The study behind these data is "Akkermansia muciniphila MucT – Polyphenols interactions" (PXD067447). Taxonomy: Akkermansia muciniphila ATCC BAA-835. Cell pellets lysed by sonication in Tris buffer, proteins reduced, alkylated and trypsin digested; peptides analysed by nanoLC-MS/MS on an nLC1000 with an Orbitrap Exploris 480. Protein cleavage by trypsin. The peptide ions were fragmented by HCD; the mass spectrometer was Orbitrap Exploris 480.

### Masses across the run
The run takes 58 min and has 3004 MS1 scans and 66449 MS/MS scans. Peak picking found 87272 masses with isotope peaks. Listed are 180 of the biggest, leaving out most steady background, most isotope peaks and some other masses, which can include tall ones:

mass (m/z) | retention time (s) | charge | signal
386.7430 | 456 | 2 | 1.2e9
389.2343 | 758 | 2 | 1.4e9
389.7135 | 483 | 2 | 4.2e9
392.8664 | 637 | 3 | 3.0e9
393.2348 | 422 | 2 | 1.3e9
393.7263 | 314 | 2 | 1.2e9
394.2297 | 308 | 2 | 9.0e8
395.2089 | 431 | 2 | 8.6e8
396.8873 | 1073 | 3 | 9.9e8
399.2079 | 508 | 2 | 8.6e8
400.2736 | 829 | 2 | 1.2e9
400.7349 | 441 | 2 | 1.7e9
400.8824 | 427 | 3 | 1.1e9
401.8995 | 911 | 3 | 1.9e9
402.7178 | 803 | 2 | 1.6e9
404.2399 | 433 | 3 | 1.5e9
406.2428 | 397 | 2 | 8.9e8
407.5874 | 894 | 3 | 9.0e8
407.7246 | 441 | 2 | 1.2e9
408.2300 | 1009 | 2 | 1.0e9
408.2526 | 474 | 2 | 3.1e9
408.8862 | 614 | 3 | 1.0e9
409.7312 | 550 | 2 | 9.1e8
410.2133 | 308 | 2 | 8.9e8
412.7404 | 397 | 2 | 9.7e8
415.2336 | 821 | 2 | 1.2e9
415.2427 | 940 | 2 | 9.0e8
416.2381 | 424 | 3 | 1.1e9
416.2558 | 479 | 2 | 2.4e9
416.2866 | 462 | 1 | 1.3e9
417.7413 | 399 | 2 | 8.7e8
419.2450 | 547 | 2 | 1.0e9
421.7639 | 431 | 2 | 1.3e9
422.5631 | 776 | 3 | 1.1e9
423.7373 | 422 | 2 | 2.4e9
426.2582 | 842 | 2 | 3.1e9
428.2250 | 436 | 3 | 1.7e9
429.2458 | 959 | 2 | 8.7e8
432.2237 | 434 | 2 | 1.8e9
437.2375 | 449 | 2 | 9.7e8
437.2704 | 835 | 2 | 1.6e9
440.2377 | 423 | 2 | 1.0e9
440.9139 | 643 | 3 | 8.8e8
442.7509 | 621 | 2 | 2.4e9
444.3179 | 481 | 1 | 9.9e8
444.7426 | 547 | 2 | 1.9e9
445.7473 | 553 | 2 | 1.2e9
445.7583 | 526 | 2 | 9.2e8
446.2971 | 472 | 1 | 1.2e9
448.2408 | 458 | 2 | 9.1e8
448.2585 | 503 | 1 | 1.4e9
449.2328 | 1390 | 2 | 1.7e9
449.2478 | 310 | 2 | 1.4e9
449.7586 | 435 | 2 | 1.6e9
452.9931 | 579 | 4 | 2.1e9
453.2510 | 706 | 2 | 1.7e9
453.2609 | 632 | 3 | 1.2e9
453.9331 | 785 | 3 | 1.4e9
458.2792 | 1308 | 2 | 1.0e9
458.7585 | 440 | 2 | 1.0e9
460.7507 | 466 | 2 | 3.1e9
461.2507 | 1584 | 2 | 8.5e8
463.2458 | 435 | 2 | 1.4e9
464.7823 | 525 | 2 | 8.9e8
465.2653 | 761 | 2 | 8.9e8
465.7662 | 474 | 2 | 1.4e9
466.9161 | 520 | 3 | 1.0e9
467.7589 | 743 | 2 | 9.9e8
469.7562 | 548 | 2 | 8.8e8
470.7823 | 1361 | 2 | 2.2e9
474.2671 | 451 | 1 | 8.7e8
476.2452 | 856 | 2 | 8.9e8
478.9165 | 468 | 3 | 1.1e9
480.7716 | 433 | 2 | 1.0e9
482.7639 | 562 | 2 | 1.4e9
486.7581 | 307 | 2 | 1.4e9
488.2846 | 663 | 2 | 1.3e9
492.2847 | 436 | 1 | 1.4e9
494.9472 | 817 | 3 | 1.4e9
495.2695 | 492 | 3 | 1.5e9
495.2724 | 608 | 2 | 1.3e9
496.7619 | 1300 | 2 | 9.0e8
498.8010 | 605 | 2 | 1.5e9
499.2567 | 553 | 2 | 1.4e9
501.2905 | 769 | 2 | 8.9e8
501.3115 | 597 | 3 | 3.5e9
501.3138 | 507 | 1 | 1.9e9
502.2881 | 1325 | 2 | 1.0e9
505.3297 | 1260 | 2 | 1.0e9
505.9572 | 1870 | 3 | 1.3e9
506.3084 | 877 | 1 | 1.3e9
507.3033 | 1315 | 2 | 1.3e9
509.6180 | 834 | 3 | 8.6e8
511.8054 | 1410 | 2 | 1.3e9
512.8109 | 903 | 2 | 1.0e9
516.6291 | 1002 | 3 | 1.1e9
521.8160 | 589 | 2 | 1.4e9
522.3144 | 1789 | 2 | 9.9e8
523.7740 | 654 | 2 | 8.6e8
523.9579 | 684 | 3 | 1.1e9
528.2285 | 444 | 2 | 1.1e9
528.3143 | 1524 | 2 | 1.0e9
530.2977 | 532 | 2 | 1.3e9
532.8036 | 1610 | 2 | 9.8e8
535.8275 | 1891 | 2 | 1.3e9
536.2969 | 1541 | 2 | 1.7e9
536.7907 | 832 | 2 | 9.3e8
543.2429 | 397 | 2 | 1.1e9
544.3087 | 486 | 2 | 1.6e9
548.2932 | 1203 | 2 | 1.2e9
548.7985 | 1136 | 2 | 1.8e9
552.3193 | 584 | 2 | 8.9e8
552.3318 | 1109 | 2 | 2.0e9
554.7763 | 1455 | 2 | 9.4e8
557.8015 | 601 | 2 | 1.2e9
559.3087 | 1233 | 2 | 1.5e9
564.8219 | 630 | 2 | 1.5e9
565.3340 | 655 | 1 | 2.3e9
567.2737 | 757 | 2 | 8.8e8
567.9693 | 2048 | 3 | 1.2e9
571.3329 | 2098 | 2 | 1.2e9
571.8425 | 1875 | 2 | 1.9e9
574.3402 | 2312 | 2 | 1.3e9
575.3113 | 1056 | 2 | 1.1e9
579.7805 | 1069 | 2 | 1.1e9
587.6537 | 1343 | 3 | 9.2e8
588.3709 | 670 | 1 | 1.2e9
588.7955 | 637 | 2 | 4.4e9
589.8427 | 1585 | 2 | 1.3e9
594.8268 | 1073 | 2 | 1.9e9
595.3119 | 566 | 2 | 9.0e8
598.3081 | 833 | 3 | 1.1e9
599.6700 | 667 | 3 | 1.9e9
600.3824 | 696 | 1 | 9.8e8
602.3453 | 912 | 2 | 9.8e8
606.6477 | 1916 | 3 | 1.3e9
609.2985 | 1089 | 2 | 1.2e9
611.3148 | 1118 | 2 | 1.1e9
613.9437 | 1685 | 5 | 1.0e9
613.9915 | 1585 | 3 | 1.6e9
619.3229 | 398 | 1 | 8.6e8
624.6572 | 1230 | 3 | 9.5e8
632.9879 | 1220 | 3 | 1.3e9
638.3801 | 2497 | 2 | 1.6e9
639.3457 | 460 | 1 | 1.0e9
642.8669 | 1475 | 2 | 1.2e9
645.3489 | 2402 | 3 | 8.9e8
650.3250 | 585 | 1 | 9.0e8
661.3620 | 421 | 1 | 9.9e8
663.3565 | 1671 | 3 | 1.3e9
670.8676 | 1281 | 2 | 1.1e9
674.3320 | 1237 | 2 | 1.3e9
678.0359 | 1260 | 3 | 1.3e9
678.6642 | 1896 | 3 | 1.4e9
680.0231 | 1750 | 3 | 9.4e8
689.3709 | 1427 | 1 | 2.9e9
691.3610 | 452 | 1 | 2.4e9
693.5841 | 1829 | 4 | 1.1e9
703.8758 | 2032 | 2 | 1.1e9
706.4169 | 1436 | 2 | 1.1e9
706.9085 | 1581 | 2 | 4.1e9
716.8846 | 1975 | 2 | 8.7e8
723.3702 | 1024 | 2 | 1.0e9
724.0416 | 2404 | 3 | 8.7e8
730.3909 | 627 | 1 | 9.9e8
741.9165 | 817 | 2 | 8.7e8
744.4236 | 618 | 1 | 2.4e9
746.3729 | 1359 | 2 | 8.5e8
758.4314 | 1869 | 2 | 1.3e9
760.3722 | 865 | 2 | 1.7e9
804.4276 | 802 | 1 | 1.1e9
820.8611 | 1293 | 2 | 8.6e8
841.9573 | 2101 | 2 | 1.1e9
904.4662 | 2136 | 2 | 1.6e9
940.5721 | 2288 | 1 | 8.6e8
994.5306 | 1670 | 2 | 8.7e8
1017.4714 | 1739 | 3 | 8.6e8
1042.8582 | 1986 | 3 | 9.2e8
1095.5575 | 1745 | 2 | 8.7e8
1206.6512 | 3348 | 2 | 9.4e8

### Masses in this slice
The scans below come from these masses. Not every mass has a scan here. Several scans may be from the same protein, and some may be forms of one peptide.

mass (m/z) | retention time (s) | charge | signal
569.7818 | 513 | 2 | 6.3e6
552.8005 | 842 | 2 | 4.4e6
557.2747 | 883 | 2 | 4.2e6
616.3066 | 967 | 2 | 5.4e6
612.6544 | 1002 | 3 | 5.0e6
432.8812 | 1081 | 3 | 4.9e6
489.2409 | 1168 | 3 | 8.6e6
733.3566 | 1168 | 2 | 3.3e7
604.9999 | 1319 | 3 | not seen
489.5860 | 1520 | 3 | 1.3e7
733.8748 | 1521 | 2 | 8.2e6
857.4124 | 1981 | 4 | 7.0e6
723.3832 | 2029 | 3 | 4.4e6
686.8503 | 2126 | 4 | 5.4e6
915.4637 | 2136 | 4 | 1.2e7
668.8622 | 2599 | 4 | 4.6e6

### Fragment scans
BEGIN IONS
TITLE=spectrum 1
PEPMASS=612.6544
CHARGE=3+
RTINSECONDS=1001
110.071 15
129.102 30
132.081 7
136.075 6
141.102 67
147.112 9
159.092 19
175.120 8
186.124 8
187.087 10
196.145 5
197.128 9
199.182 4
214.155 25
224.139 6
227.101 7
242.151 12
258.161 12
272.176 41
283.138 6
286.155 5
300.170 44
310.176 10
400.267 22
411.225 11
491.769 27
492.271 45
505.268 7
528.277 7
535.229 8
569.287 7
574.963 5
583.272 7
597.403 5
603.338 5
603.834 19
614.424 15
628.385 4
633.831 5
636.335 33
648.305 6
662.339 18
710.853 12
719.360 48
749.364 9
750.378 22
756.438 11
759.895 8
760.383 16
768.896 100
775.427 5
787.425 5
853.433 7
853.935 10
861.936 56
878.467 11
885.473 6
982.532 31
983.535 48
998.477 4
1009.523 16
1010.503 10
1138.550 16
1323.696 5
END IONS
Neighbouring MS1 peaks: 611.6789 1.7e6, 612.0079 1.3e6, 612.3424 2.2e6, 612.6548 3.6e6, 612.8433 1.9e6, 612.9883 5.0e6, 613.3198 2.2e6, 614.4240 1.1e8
Leading candidate: IWVNGKEMKNPQTYK (99%)
Fragment assignments: 129.102 y1-H2O | 136.075 Y immonium | 147.112 y1 | 159.092 W immonium | 186.124 GK internal | 258.161 WV-CO internal | 272.176 a2 | 286.155 WV internal | 300.170 b2 | 310.176 y2 | 411.225 y3 | 574.963 y14³⁺ | 633.831 y10²⁺ | 636.335 y5 | 662.339 y11²⁺ | 710.853 y12-NH3²⁺ | 719.360 y12²⁺ | 750.378 y6 | 759.895 y13-H2O²⁺ | 760.383 y13-NH3²⁺ | 768.896 y13²⁺ | 853.433 y14-NH3²⁺ | 853.935 y14-NH3²⁺ M+1 | 861.936 y14²⁺ | 878.467 y7 | 1009.523 y8 | 1138.550 y9
Apparently also in the isolation window: QLPEGALDPKR/2 at m/z 612.34, with 175.120 y1 | 242.151 b2 | 400.267 y3 | 756.438 y7 | 885.473 y8 | 982.532 y9

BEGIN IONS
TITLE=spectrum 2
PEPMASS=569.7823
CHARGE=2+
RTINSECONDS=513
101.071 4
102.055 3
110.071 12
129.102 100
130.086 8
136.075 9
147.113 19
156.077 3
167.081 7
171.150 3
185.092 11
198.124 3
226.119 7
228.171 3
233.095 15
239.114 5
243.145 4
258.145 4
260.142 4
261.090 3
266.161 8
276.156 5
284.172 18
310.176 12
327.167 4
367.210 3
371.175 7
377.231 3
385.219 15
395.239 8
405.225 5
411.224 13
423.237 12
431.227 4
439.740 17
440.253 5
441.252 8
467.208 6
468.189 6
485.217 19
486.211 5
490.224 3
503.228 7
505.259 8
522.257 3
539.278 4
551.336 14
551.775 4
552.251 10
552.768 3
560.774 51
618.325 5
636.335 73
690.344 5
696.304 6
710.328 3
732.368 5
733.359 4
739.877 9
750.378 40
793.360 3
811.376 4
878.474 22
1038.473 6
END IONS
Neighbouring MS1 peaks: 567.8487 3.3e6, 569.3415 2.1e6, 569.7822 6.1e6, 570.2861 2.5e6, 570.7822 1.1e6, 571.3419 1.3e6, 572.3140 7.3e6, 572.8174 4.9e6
Compared with scan 1, the neutral mass is about 697.39 Da lighter. Shared peaks include scan 1's y1, y2, y3, y5, y6 and y7.
Leading candidate: EMKNPQTYK (99%)
Fragment assignments: 101.071 Q immonium | 102.055 a1 | 129.102 y1-H2O | 130.086 y1-NH3 | 136.075 Y immonium | 147.113 y1 | 198.124 PQ-CO internal | 226.119 PQ internal | 233.095 a2 | 243.145 KN internal | 260.142 MK internal | 261.090 b2 | 310.176 y2 | 327.167 PQT internal | 371.175 b3-H2O | 411.224 y3 | 431.227 y7-NH3²⁺ | 439.740 y7²⁺ | 485.217 b4-H2O | 503.228 b4 | 505.259 y8²⁺ | 522.257 y4-NH3 | 539.278 y4 | 560.774 p-H2O²⁺ | 618.325 y5-H2O | 636.335 y5 | 710.328 b6-H2O | 732.368 y6-H2O | 750.378 y6 | 811.376 b7-H2O | 878.474 y7

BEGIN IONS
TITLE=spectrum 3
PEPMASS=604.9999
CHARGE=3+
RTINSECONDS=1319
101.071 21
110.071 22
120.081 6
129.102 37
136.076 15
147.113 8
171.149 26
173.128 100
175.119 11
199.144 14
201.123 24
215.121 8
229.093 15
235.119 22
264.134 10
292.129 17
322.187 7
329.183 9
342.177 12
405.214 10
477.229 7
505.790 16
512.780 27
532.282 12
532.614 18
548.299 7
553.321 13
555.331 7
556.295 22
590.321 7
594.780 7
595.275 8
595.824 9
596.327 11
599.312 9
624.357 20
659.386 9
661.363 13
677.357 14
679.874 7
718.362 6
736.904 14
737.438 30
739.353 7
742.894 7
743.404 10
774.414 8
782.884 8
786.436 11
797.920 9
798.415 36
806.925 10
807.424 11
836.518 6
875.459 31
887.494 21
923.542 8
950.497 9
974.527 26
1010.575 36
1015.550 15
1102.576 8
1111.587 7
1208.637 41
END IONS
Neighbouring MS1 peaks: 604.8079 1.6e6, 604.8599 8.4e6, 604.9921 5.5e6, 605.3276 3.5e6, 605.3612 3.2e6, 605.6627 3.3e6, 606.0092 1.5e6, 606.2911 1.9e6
Leading candidate: NNLLAGKSPAGLSSVQTR (90%)
Fragment assignments: 101.071 Q immonium | 175.119 y1 | 229.093 b2 | 342.177 b3 | 590.321 y5 | 677.357 y6 | 679.874 y14²⁺ | 1015.550 y10 | 1102.576 y11
Apparently also in the isolation window: TVQYIPHVTDEIKNR/3 at m/z 604.99, with 201.123 b2 | 329.183 b3 | 659.386 y5 | 774.414 y6 | 875.459 y7 | 974.527 y8 | 1111.587 y9 | 1208.637 y10

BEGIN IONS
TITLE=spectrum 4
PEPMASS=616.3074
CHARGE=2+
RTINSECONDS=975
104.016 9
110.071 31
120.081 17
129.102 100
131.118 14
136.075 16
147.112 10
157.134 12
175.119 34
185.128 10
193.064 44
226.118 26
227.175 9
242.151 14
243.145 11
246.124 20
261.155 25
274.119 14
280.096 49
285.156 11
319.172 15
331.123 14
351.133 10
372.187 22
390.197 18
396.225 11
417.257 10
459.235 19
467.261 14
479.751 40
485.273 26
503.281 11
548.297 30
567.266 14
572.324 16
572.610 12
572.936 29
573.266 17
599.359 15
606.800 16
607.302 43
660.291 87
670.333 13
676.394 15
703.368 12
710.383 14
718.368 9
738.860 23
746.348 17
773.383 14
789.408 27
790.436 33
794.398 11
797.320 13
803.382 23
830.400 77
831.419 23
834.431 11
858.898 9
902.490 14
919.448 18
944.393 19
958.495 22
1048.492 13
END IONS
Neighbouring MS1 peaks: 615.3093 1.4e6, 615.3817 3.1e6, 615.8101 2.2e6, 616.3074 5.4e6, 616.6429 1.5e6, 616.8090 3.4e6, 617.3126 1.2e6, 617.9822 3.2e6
Leading candidate: SWKGIPEDGSR (75%); alternatively SWKGLPEDGSR (20%)
Fragment assignments (first sequence): 175.119 y1 | 246.124 a2 | 274.119 b2 | 319.172 y3 | 459.235 b4 | 479.751 y9²⁺ | 572.324 b5 | 607.302 p-H2O²⁺ | 660.291 y6 | 773.383 y7 | 830.400 y8 | 958.495 y9

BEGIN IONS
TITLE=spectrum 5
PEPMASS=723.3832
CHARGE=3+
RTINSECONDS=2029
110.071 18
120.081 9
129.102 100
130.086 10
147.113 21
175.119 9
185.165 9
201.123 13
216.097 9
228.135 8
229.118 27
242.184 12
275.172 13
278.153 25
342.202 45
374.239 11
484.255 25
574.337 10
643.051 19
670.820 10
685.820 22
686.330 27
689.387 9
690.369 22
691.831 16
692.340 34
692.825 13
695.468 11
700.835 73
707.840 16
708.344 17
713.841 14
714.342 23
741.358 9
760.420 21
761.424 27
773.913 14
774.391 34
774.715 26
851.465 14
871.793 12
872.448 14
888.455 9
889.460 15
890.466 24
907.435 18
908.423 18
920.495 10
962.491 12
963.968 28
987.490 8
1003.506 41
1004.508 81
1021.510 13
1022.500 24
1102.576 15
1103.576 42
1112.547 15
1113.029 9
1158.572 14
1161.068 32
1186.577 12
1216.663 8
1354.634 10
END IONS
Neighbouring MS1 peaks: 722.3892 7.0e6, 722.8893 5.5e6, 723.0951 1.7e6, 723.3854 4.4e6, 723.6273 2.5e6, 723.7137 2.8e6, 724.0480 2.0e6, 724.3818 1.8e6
Leading candidate: LKINAFHWHLTDYPAWR (70%); alternatively LKLNAFHWHLTDYPAWR (20%)
Fragment assignments (first sequence): 110.071 H immonium | 120.081 F immonium | 175.119 y1 | 242.184 b2 | 692.340 y5 | 741.358 y11²⁺ | 907.435 y14²⁺ | 908.423 y7 | 963.968 y15²⁺ | 1003.506 y8-H2O | 1021.510 y8 | 1158.572 y9

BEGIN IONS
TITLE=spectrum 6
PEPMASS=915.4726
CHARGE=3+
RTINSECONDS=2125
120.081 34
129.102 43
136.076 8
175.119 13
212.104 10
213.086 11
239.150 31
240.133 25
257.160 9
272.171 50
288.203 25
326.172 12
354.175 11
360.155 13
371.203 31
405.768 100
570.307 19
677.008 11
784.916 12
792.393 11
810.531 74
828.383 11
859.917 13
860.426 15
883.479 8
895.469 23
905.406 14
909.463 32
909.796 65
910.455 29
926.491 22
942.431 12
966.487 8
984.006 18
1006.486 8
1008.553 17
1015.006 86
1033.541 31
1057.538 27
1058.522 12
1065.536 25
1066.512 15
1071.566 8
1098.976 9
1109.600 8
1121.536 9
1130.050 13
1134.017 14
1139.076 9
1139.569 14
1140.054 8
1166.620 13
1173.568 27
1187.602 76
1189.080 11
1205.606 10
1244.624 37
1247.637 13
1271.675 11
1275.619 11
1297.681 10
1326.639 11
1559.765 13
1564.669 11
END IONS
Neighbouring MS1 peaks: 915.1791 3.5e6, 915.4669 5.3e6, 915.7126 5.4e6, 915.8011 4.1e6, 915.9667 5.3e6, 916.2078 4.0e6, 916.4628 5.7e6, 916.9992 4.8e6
Leading candidate: QKNPYFDSTAGYVNSFDPGILVRR (90%)
Fragment assignments: 120.081 b2-H2O²⁺ | 136.076 Y immonium | 175.119 y1 | 212.104 NP internal | 213.086 DP internal | 239.150 b2-H2O | 240.133 b2-NH3 | 257.160 b2 | 354.175 b3-NH3 | 360.155 FDP internal | 371.203 b3 | 405.768 y7²⁺ | 810.531 y7 | 828.383 b15-NH3²⁺ | 909.463 p-H2O³⁺ | 909.796 p-NH3³⁺ | 926.491 y17²⁺ | 984.006 y18²⁺ | 1057.538 y19²⁺ | 1130.050 y20-H2O²⁺ | 1139.076 y20²⁺ | 1139.569 y20²⁺ M+1 | 1187.602 y21²⁺ | 1244.624 y22²⁺
Apparently also in the isolation window: KVGPGMPVEITGFSETPNVGDELVEMENERAAKK/4 at m/z 915.46, with 570.307 b6 | 895.469 b9 | 1008.553 b10 | 1109.600 b11 | 1166.620 b12

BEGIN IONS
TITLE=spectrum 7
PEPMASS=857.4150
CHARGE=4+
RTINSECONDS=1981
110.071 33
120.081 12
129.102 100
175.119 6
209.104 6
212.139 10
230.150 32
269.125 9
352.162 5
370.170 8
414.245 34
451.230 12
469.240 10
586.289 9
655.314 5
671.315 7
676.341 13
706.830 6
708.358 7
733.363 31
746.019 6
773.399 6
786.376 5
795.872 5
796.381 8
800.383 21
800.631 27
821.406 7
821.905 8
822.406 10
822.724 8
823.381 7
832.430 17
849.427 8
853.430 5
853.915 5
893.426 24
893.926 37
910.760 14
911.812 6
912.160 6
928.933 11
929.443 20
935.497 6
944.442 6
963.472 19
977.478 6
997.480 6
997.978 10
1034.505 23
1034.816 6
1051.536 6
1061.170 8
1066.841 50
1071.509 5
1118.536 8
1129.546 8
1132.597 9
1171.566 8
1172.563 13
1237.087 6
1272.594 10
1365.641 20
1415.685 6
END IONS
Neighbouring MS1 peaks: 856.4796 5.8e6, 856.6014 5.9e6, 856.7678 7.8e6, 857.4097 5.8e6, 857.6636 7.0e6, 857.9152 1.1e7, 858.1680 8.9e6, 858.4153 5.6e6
Leading candidate: TKPGNTVWAETTFHAPVEGTMHAMVGFDAPAR (90%)
Fragment assignments: 110.071 H immonium | 120.081 F immonium | 175.119 y1 | 212.139 b2-H2O | 230.150 b2 | 269.125 PGN internal | 370.170 PGNT internal | 414.245 y4 | 469.240 PGNTV internal | 586.289 y11²⁺ | 676.341 y6 | 708.358 b13-H2O²⁺ | 733.363 y7 | 821.406 b15²⁺ | 821.905 b15²⁺ M+1 | 822.406 b15²⁺ M+2 | 832.430 y8 | 893.426 y17²⁺ | 893.926 y17²⁺ M+1 | 928.933 y18²⁺ | 929.443 y18²⁺ M+1 | 963.472 y9 | 997.480 y19²⁺ | 997.978 y19²⁺ M+1 | 1034.505 y10 | 1061.170 b30³⁺ | 1171.566 y11 | 1415.685 b13-H2O

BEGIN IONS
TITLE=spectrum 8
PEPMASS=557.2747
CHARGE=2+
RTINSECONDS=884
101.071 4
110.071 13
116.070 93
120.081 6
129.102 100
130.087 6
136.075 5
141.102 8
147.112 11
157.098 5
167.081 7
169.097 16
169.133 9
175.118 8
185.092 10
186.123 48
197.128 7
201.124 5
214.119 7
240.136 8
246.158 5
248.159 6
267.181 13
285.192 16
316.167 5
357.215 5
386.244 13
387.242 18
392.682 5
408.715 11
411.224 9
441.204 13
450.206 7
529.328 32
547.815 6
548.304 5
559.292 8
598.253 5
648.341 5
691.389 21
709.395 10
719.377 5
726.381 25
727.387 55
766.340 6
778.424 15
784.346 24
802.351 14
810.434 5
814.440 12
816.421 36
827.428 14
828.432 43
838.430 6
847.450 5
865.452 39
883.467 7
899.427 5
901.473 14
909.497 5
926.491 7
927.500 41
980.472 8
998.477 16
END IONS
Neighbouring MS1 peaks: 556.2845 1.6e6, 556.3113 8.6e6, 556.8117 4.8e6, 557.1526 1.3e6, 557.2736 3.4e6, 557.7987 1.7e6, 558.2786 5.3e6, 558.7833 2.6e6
Leading candidate: EKQDDVSPVP (90%)
Fragment assignments: 101.071 Q immonium | 116.070 y1 | 197.128 y2-H2O | 240.136 b2-H2O | 392.682 b7-H2O²⁺ | 441.204 b8-H2O²⁺ | 450.206 b8²⁺ | 598.253 b5-H2O | 784.346 b7-H2O | 802.351 b7 | 899.427 b8 | 980.472 b9-H2O | 998.477 b9
Apparently also in the isolation window: GKVTPAFYTK/2 at m/z 556.31, with 147.112 y1 | 186.123 b2 | 248.159 y2 | 285.192 b3 | 411.224 y3 | 726.381 y6 | 827.428 y7 | 926.491 y8

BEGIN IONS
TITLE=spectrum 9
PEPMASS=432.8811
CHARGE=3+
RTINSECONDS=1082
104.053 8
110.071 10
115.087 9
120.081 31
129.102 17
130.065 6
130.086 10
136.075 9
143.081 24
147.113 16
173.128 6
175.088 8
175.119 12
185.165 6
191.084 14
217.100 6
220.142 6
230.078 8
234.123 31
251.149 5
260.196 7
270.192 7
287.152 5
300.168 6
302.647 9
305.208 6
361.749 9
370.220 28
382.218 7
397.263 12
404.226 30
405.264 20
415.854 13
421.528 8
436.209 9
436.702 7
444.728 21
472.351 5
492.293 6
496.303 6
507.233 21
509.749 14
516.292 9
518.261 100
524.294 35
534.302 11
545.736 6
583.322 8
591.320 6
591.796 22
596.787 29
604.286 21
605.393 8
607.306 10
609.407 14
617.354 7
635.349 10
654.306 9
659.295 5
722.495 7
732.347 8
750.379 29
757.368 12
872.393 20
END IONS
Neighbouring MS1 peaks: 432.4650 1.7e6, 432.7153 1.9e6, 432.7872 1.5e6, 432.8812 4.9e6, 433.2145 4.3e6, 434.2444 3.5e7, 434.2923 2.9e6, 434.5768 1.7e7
Leading candidate: NFFRQPCGTAR (99%)
Fragment assignments: 120.081 F immonium | 175.119 y1 | 234.123 a2 | 302.647 y6²⁺ | 382.218 RQP internal | 404.226 y4 | 436.209 y8-NH3²⁺ | 444.728 y8²⁺ | 507.233 y5 | 509.749 y9-NH3²⁺ | 518.261 y9²⁺ | 591.796 y10²⁺ | 604.286 y6 | 732.347 y7

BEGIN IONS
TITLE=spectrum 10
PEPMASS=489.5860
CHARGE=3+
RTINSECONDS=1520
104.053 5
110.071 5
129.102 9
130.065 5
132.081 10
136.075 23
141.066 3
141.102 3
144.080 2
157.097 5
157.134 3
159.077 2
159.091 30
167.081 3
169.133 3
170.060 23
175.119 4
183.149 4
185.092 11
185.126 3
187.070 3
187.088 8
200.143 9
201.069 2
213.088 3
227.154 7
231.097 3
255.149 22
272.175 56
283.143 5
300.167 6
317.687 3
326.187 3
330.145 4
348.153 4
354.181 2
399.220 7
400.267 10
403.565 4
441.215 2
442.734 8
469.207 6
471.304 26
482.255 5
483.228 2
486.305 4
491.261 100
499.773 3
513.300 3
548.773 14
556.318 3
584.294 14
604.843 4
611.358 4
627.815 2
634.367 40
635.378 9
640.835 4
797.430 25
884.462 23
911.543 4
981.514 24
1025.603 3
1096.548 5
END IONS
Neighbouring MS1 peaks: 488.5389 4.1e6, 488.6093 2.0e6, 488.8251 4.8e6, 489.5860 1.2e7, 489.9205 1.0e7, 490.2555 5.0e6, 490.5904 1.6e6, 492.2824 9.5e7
Leading candidate: WIADPSYYAKPR (99%)
Fragment assignments: 136.075 Y immonium | 157.097 PS-CO internal | 159.077 AD-CO internal | 159.091 W immonium | 167.081 PS-H2O internal | 175.119 y1 | 185.092 PS internal | 187.070 AD internal | 213.088 DP internal | 272.175 y2 | 300.167 b2 | 317.687 y5²⁺ | 330.145 PSY-H2O internal | 348.153 PSY internal | 399.220 y6²⁺ | 400.267 y3 | 442.734 y7²⁺ | 471.304 y4 | 482.255 y8-H2O²⁺ | 491.261 y8²⁺ | 548.773 y9²⁺ | 584.294 y10²⁺ | 634.367 y5 | 640.835 y11²⁺ | 797.430 y6 | 884.462 y7 | 981.514 y8 | 1096.548 y9

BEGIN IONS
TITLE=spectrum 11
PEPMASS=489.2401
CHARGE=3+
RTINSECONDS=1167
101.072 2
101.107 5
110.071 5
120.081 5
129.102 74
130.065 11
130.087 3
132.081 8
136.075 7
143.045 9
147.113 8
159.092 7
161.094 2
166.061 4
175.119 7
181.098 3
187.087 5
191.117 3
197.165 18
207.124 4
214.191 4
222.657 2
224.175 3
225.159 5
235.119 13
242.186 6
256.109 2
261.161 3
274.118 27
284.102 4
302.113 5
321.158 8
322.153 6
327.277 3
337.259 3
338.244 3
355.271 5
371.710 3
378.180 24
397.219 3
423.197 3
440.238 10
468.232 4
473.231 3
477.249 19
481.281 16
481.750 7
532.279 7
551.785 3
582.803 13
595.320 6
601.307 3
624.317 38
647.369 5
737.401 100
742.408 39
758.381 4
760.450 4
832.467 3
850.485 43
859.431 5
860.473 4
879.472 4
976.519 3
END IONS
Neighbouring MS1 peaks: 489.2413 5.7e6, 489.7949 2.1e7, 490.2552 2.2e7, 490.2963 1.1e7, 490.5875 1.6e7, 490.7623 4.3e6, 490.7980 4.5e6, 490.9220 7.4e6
Leading candidate: DWTSPHPLQQEK (99%)
Fragment assignments: 101.072 Q immonium | 101.107 K immonium | 110.071 H immonium | 129.102 y1-H2O | 130.087 y1-NH3 | 147.113 y1 | 159.092 W immonium | 274.118 a2 | 284.102 b2-H2O | 302.113 b2 | 322.153 SPH internal | 371.710 y6²⁺ | 423.197 TSPH internal | 440.238 y7²⁺ | 582.803 y10²⁺ | 742.408 y6 | 879.472 y7 | 976.519 y8

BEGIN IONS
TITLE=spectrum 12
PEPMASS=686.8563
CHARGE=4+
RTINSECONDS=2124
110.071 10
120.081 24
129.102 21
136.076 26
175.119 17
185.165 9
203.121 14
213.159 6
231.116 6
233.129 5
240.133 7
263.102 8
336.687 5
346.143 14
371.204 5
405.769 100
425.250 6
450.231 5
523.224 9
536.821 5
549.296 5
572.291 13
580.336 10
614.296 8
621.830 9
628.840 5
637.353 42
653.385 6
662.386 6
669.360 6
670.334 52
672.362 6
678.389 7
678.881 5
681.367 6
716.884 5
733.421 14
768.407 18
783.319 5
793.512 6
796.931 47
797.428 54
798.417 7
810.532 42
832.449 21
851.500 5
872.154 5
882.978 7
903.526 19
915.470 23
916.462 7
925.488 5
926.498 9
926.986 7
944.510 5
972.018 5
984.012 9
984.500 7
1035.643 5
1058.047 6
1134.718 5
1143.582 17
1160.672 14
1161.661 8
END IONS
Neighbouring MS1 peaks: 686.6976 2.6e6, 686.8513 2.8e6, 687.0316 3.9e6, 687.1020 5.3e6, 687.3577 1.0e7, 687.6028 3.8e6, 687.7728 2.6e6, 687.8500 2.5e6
The same neutral mass as scan 6, in a different charge state and at about the same time. Recurring here: that scan's b3, y1, y7, y7²⁺, y17²⁺ and y18²⁺.
Leading candidate: QKNPYFDSTAGYVNSFDPGILVRR (90%)
Fragment assignments: 120.081 b2-H2O²⁺ | 136.076 Y immonium | 175.119 y1 | 185.165 LV-CO internal | 213.159 LV internal | 240.133 b2-NH3 | 263.102 FD internal | 371.204 b3 | 405.769 y7²⁺ | 536.821 y9²⁺ | 580.336 y10²⁺ | 614.296 b5-NH3 | 628.840 y11-NH3²⁺ | 637.353 y11²⁺ | 793.512 y7-NH3 | 796.931 y14²⁺ | 797.428 y14²⁺ M+1 | 810.532 y7 | 832.449 y15²⁺ | 882.978 y16²⁺ | 915.470 p³⁺ | 926.498 y17²⁺ | 984.012 y18²⁺

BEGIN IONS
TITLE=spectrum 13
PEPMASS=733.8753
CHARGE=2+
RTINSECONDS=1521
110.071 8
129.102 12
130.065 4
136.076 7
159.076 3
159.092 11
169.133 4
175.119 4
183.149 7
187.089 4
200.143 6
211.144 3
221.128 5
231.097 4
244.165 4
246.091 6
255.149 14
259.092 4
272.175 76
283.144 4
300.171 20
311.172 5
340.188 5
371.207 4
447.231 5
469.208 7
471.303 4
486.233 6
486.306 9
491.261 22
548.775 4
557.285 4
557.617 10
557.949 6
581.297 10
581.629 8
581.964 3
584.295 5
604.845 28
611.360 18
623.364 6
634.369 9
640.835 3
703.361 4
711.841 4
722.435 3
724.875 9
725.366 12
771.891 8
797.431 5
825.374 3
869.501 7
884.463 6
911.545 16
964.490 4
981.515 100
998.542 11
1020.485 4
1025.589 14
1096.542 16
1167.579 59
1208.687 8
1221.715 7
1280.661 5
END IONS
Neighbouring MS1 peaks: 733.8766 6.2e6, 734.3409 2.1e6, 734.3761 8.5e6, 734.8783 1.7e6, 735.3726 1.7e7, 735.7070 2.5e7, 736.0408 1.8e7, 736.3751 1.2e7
Same neutral mass as scan 10, in a different charge state and at about the same time. The peaks in common include scan 10's y6, y7, y8, y8²⁺, y9, y9²⁺, y10²⁺ and y11²⁺.
Leading candidate: WIADPSYYAKPR (99%)
Fragment assignments: 136.076 Y immonium | 159.092 W immonium | 175.119 y1 | 272.175 y2 | 300.171 b2 | 371.207 b3 | 471.303 y4 | 486.233 b4 | 491.261 y8²⁺ | 548.775 y9²⁺ | 584.295 y10²⁺ | 634.369 y5 | 640.835 y11²⁺ | 724.875 p-H2O²⁺ | 725.366 p-NH3²⁺ | 797.431 y6 | 884.463 y7 | 964.490 y8-NH3 | 981.515 y8 | 1096.542 y9 | 1167.579 y10 | 1280.661 y11

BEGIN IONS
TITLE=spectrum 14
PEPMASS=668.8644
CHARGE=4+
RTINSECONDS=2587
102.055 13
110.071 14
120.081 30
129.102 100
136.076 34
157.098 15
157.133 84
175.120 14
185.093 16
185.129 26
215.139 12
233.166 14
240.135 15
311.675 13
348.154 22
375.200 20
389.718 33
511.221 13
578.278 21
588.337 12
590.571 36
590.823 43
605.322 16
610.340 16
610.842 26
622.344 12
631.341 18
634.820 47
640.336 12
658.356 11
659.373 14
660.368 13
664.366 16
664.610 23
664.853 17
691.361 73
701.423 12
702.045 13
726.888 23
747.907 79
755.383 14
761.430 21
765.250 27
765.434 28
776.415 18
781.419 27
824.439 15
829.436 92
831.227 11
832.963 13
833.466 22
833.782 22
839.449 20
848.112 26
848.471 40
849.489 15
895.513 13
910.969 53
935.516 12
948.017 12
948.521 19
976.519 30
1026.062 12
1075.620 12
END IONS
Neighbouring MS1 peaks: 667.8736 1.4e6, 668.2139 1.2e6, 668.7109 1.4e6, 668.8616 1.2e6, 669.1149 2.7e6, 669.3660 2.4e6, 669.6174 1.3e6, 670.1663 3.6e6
Leading candidate: unassigned

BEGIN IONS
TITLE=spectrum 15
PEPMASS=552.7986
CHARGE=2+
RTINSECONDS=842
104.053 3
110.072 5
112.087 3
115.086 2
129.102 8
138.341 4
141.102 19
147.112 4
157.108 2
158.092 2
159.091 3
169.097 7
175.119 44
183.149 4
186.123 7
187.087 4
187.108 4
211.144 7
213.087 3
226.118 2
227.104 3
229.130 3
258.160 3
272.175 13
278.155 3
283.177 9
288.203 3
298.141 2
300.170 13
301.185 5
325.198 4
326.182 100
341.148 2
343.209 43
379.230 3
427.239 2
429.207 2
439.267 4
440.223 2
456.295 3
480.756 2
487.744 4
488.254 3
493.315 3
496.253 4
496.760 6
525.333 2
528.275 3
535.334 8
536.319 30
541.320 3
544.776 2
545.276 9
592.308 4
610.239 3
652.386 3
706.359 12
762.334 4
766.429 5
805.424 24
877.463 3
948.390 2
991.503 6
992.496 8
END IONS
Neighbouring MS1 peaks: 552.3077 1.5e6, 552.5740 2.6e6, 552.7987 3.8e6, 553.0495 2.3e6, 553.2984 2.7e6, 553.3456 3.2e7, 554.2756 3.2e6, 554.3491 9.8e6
Relative to scan 1, the neutral mass is about 731.36 Da lighter. Shared peaks include scan 1's b2 and y1. Moved by the same mass, divided by the ion's charge: scan 1's y14²⁺ to 496.253 (y8²⁺ here).
Leading candidate: IWVNGKEMK (99%)
Fragment assignments: 104.053 M immonium | 129.102 y1-H2O | 147.112 y1 | 159.091 W immonium | 272.175 a2 | 278.155 y2 | 300.170 b2 | 487.744 y8-NH3²⁺ | 496.253 y8²⁺ | 592.308 y5 | 706.359 y6 | 805.424 y7 | 991.503 y8

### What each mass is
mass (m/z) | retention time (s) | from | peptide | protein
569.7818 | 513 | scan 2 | EMKNPQTYK | beta-N-acetylhexosaminidase (B2UNM1)
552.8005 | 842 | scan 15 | IWVNGKEMK | beta-N-acetylhexosaminidase (B2UNM1)
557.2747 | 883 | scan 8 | EKQDDVSPVP | beta-N-acetylhexosaminidase (B2UNM1)
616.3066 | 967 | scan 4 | SWKGIPEDGSR (I or L uncertain) | beta-N-acetylhexosaminidase (B2UNM1)
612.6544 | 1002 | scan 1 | IWVNGKEMKNPQTYK | beta-N-acetylhexosaminidase (B2UNM1)
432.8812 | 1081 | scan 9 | NFFRQPCGTAR | beta-N-acetylhexosaminidase (B2UNM1)
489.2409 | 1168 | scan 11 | DWTSPHPLQQEK | beta-N-acetylhexosaminidase (B2UNM1)
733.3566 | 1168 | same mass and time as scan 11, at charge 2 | DWTSPHPLQQEK | beta-N-acetylhexosaminidase (B2UNM1)
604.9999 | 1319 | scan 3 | NNLLAGKSPAGLSSVQTR | beta-N-acetylhexosaminidase (B2UNM1)
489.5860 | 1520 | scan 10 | WIADPSYYAKPR | beta-N-acetylhexosaminidase (B2UNM1)
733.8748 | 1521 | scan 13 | WIADPSYYAKPR | beta-N-acetylhexosaminidase (B2UNM1)
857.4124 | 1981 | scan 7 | TKPGNTVWAETTFHAPVEGTMHAMVGFDAPAR | beta-N-acetylhexosaminidase (B2UNM1)
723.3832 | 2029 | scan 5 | LKINAFHWHLTDYPAWR (I or L uncertain) | beta-N-acetylhexosaminidase (B2UNM1)
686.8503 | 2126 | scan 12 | QKNPYFDSTAGYVNSFDPGILVRR | beta-N-acetylhexosaminidase (B2UNM1)
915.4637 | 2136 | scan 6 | QKNPYFDSTAGYVNSFDPGILVRR | beta-N-acetylhexosaminidase (B2UNM1)
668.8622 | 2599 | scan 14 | unknown | -

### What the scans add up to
- Scans 1, 2, 3, 4, 5, 6, 7, 8, 9, 10, 11, 12, 13 and 15: 12 peptides of beta-N-acetylhexosaminidase (Amuc_1924, B2UNM1). These scans cover residues 24-35, 153-169, 326-360, 401-411, 469-486, 505-536, 557-571, 642-653 and 655-664 of its 664 residues.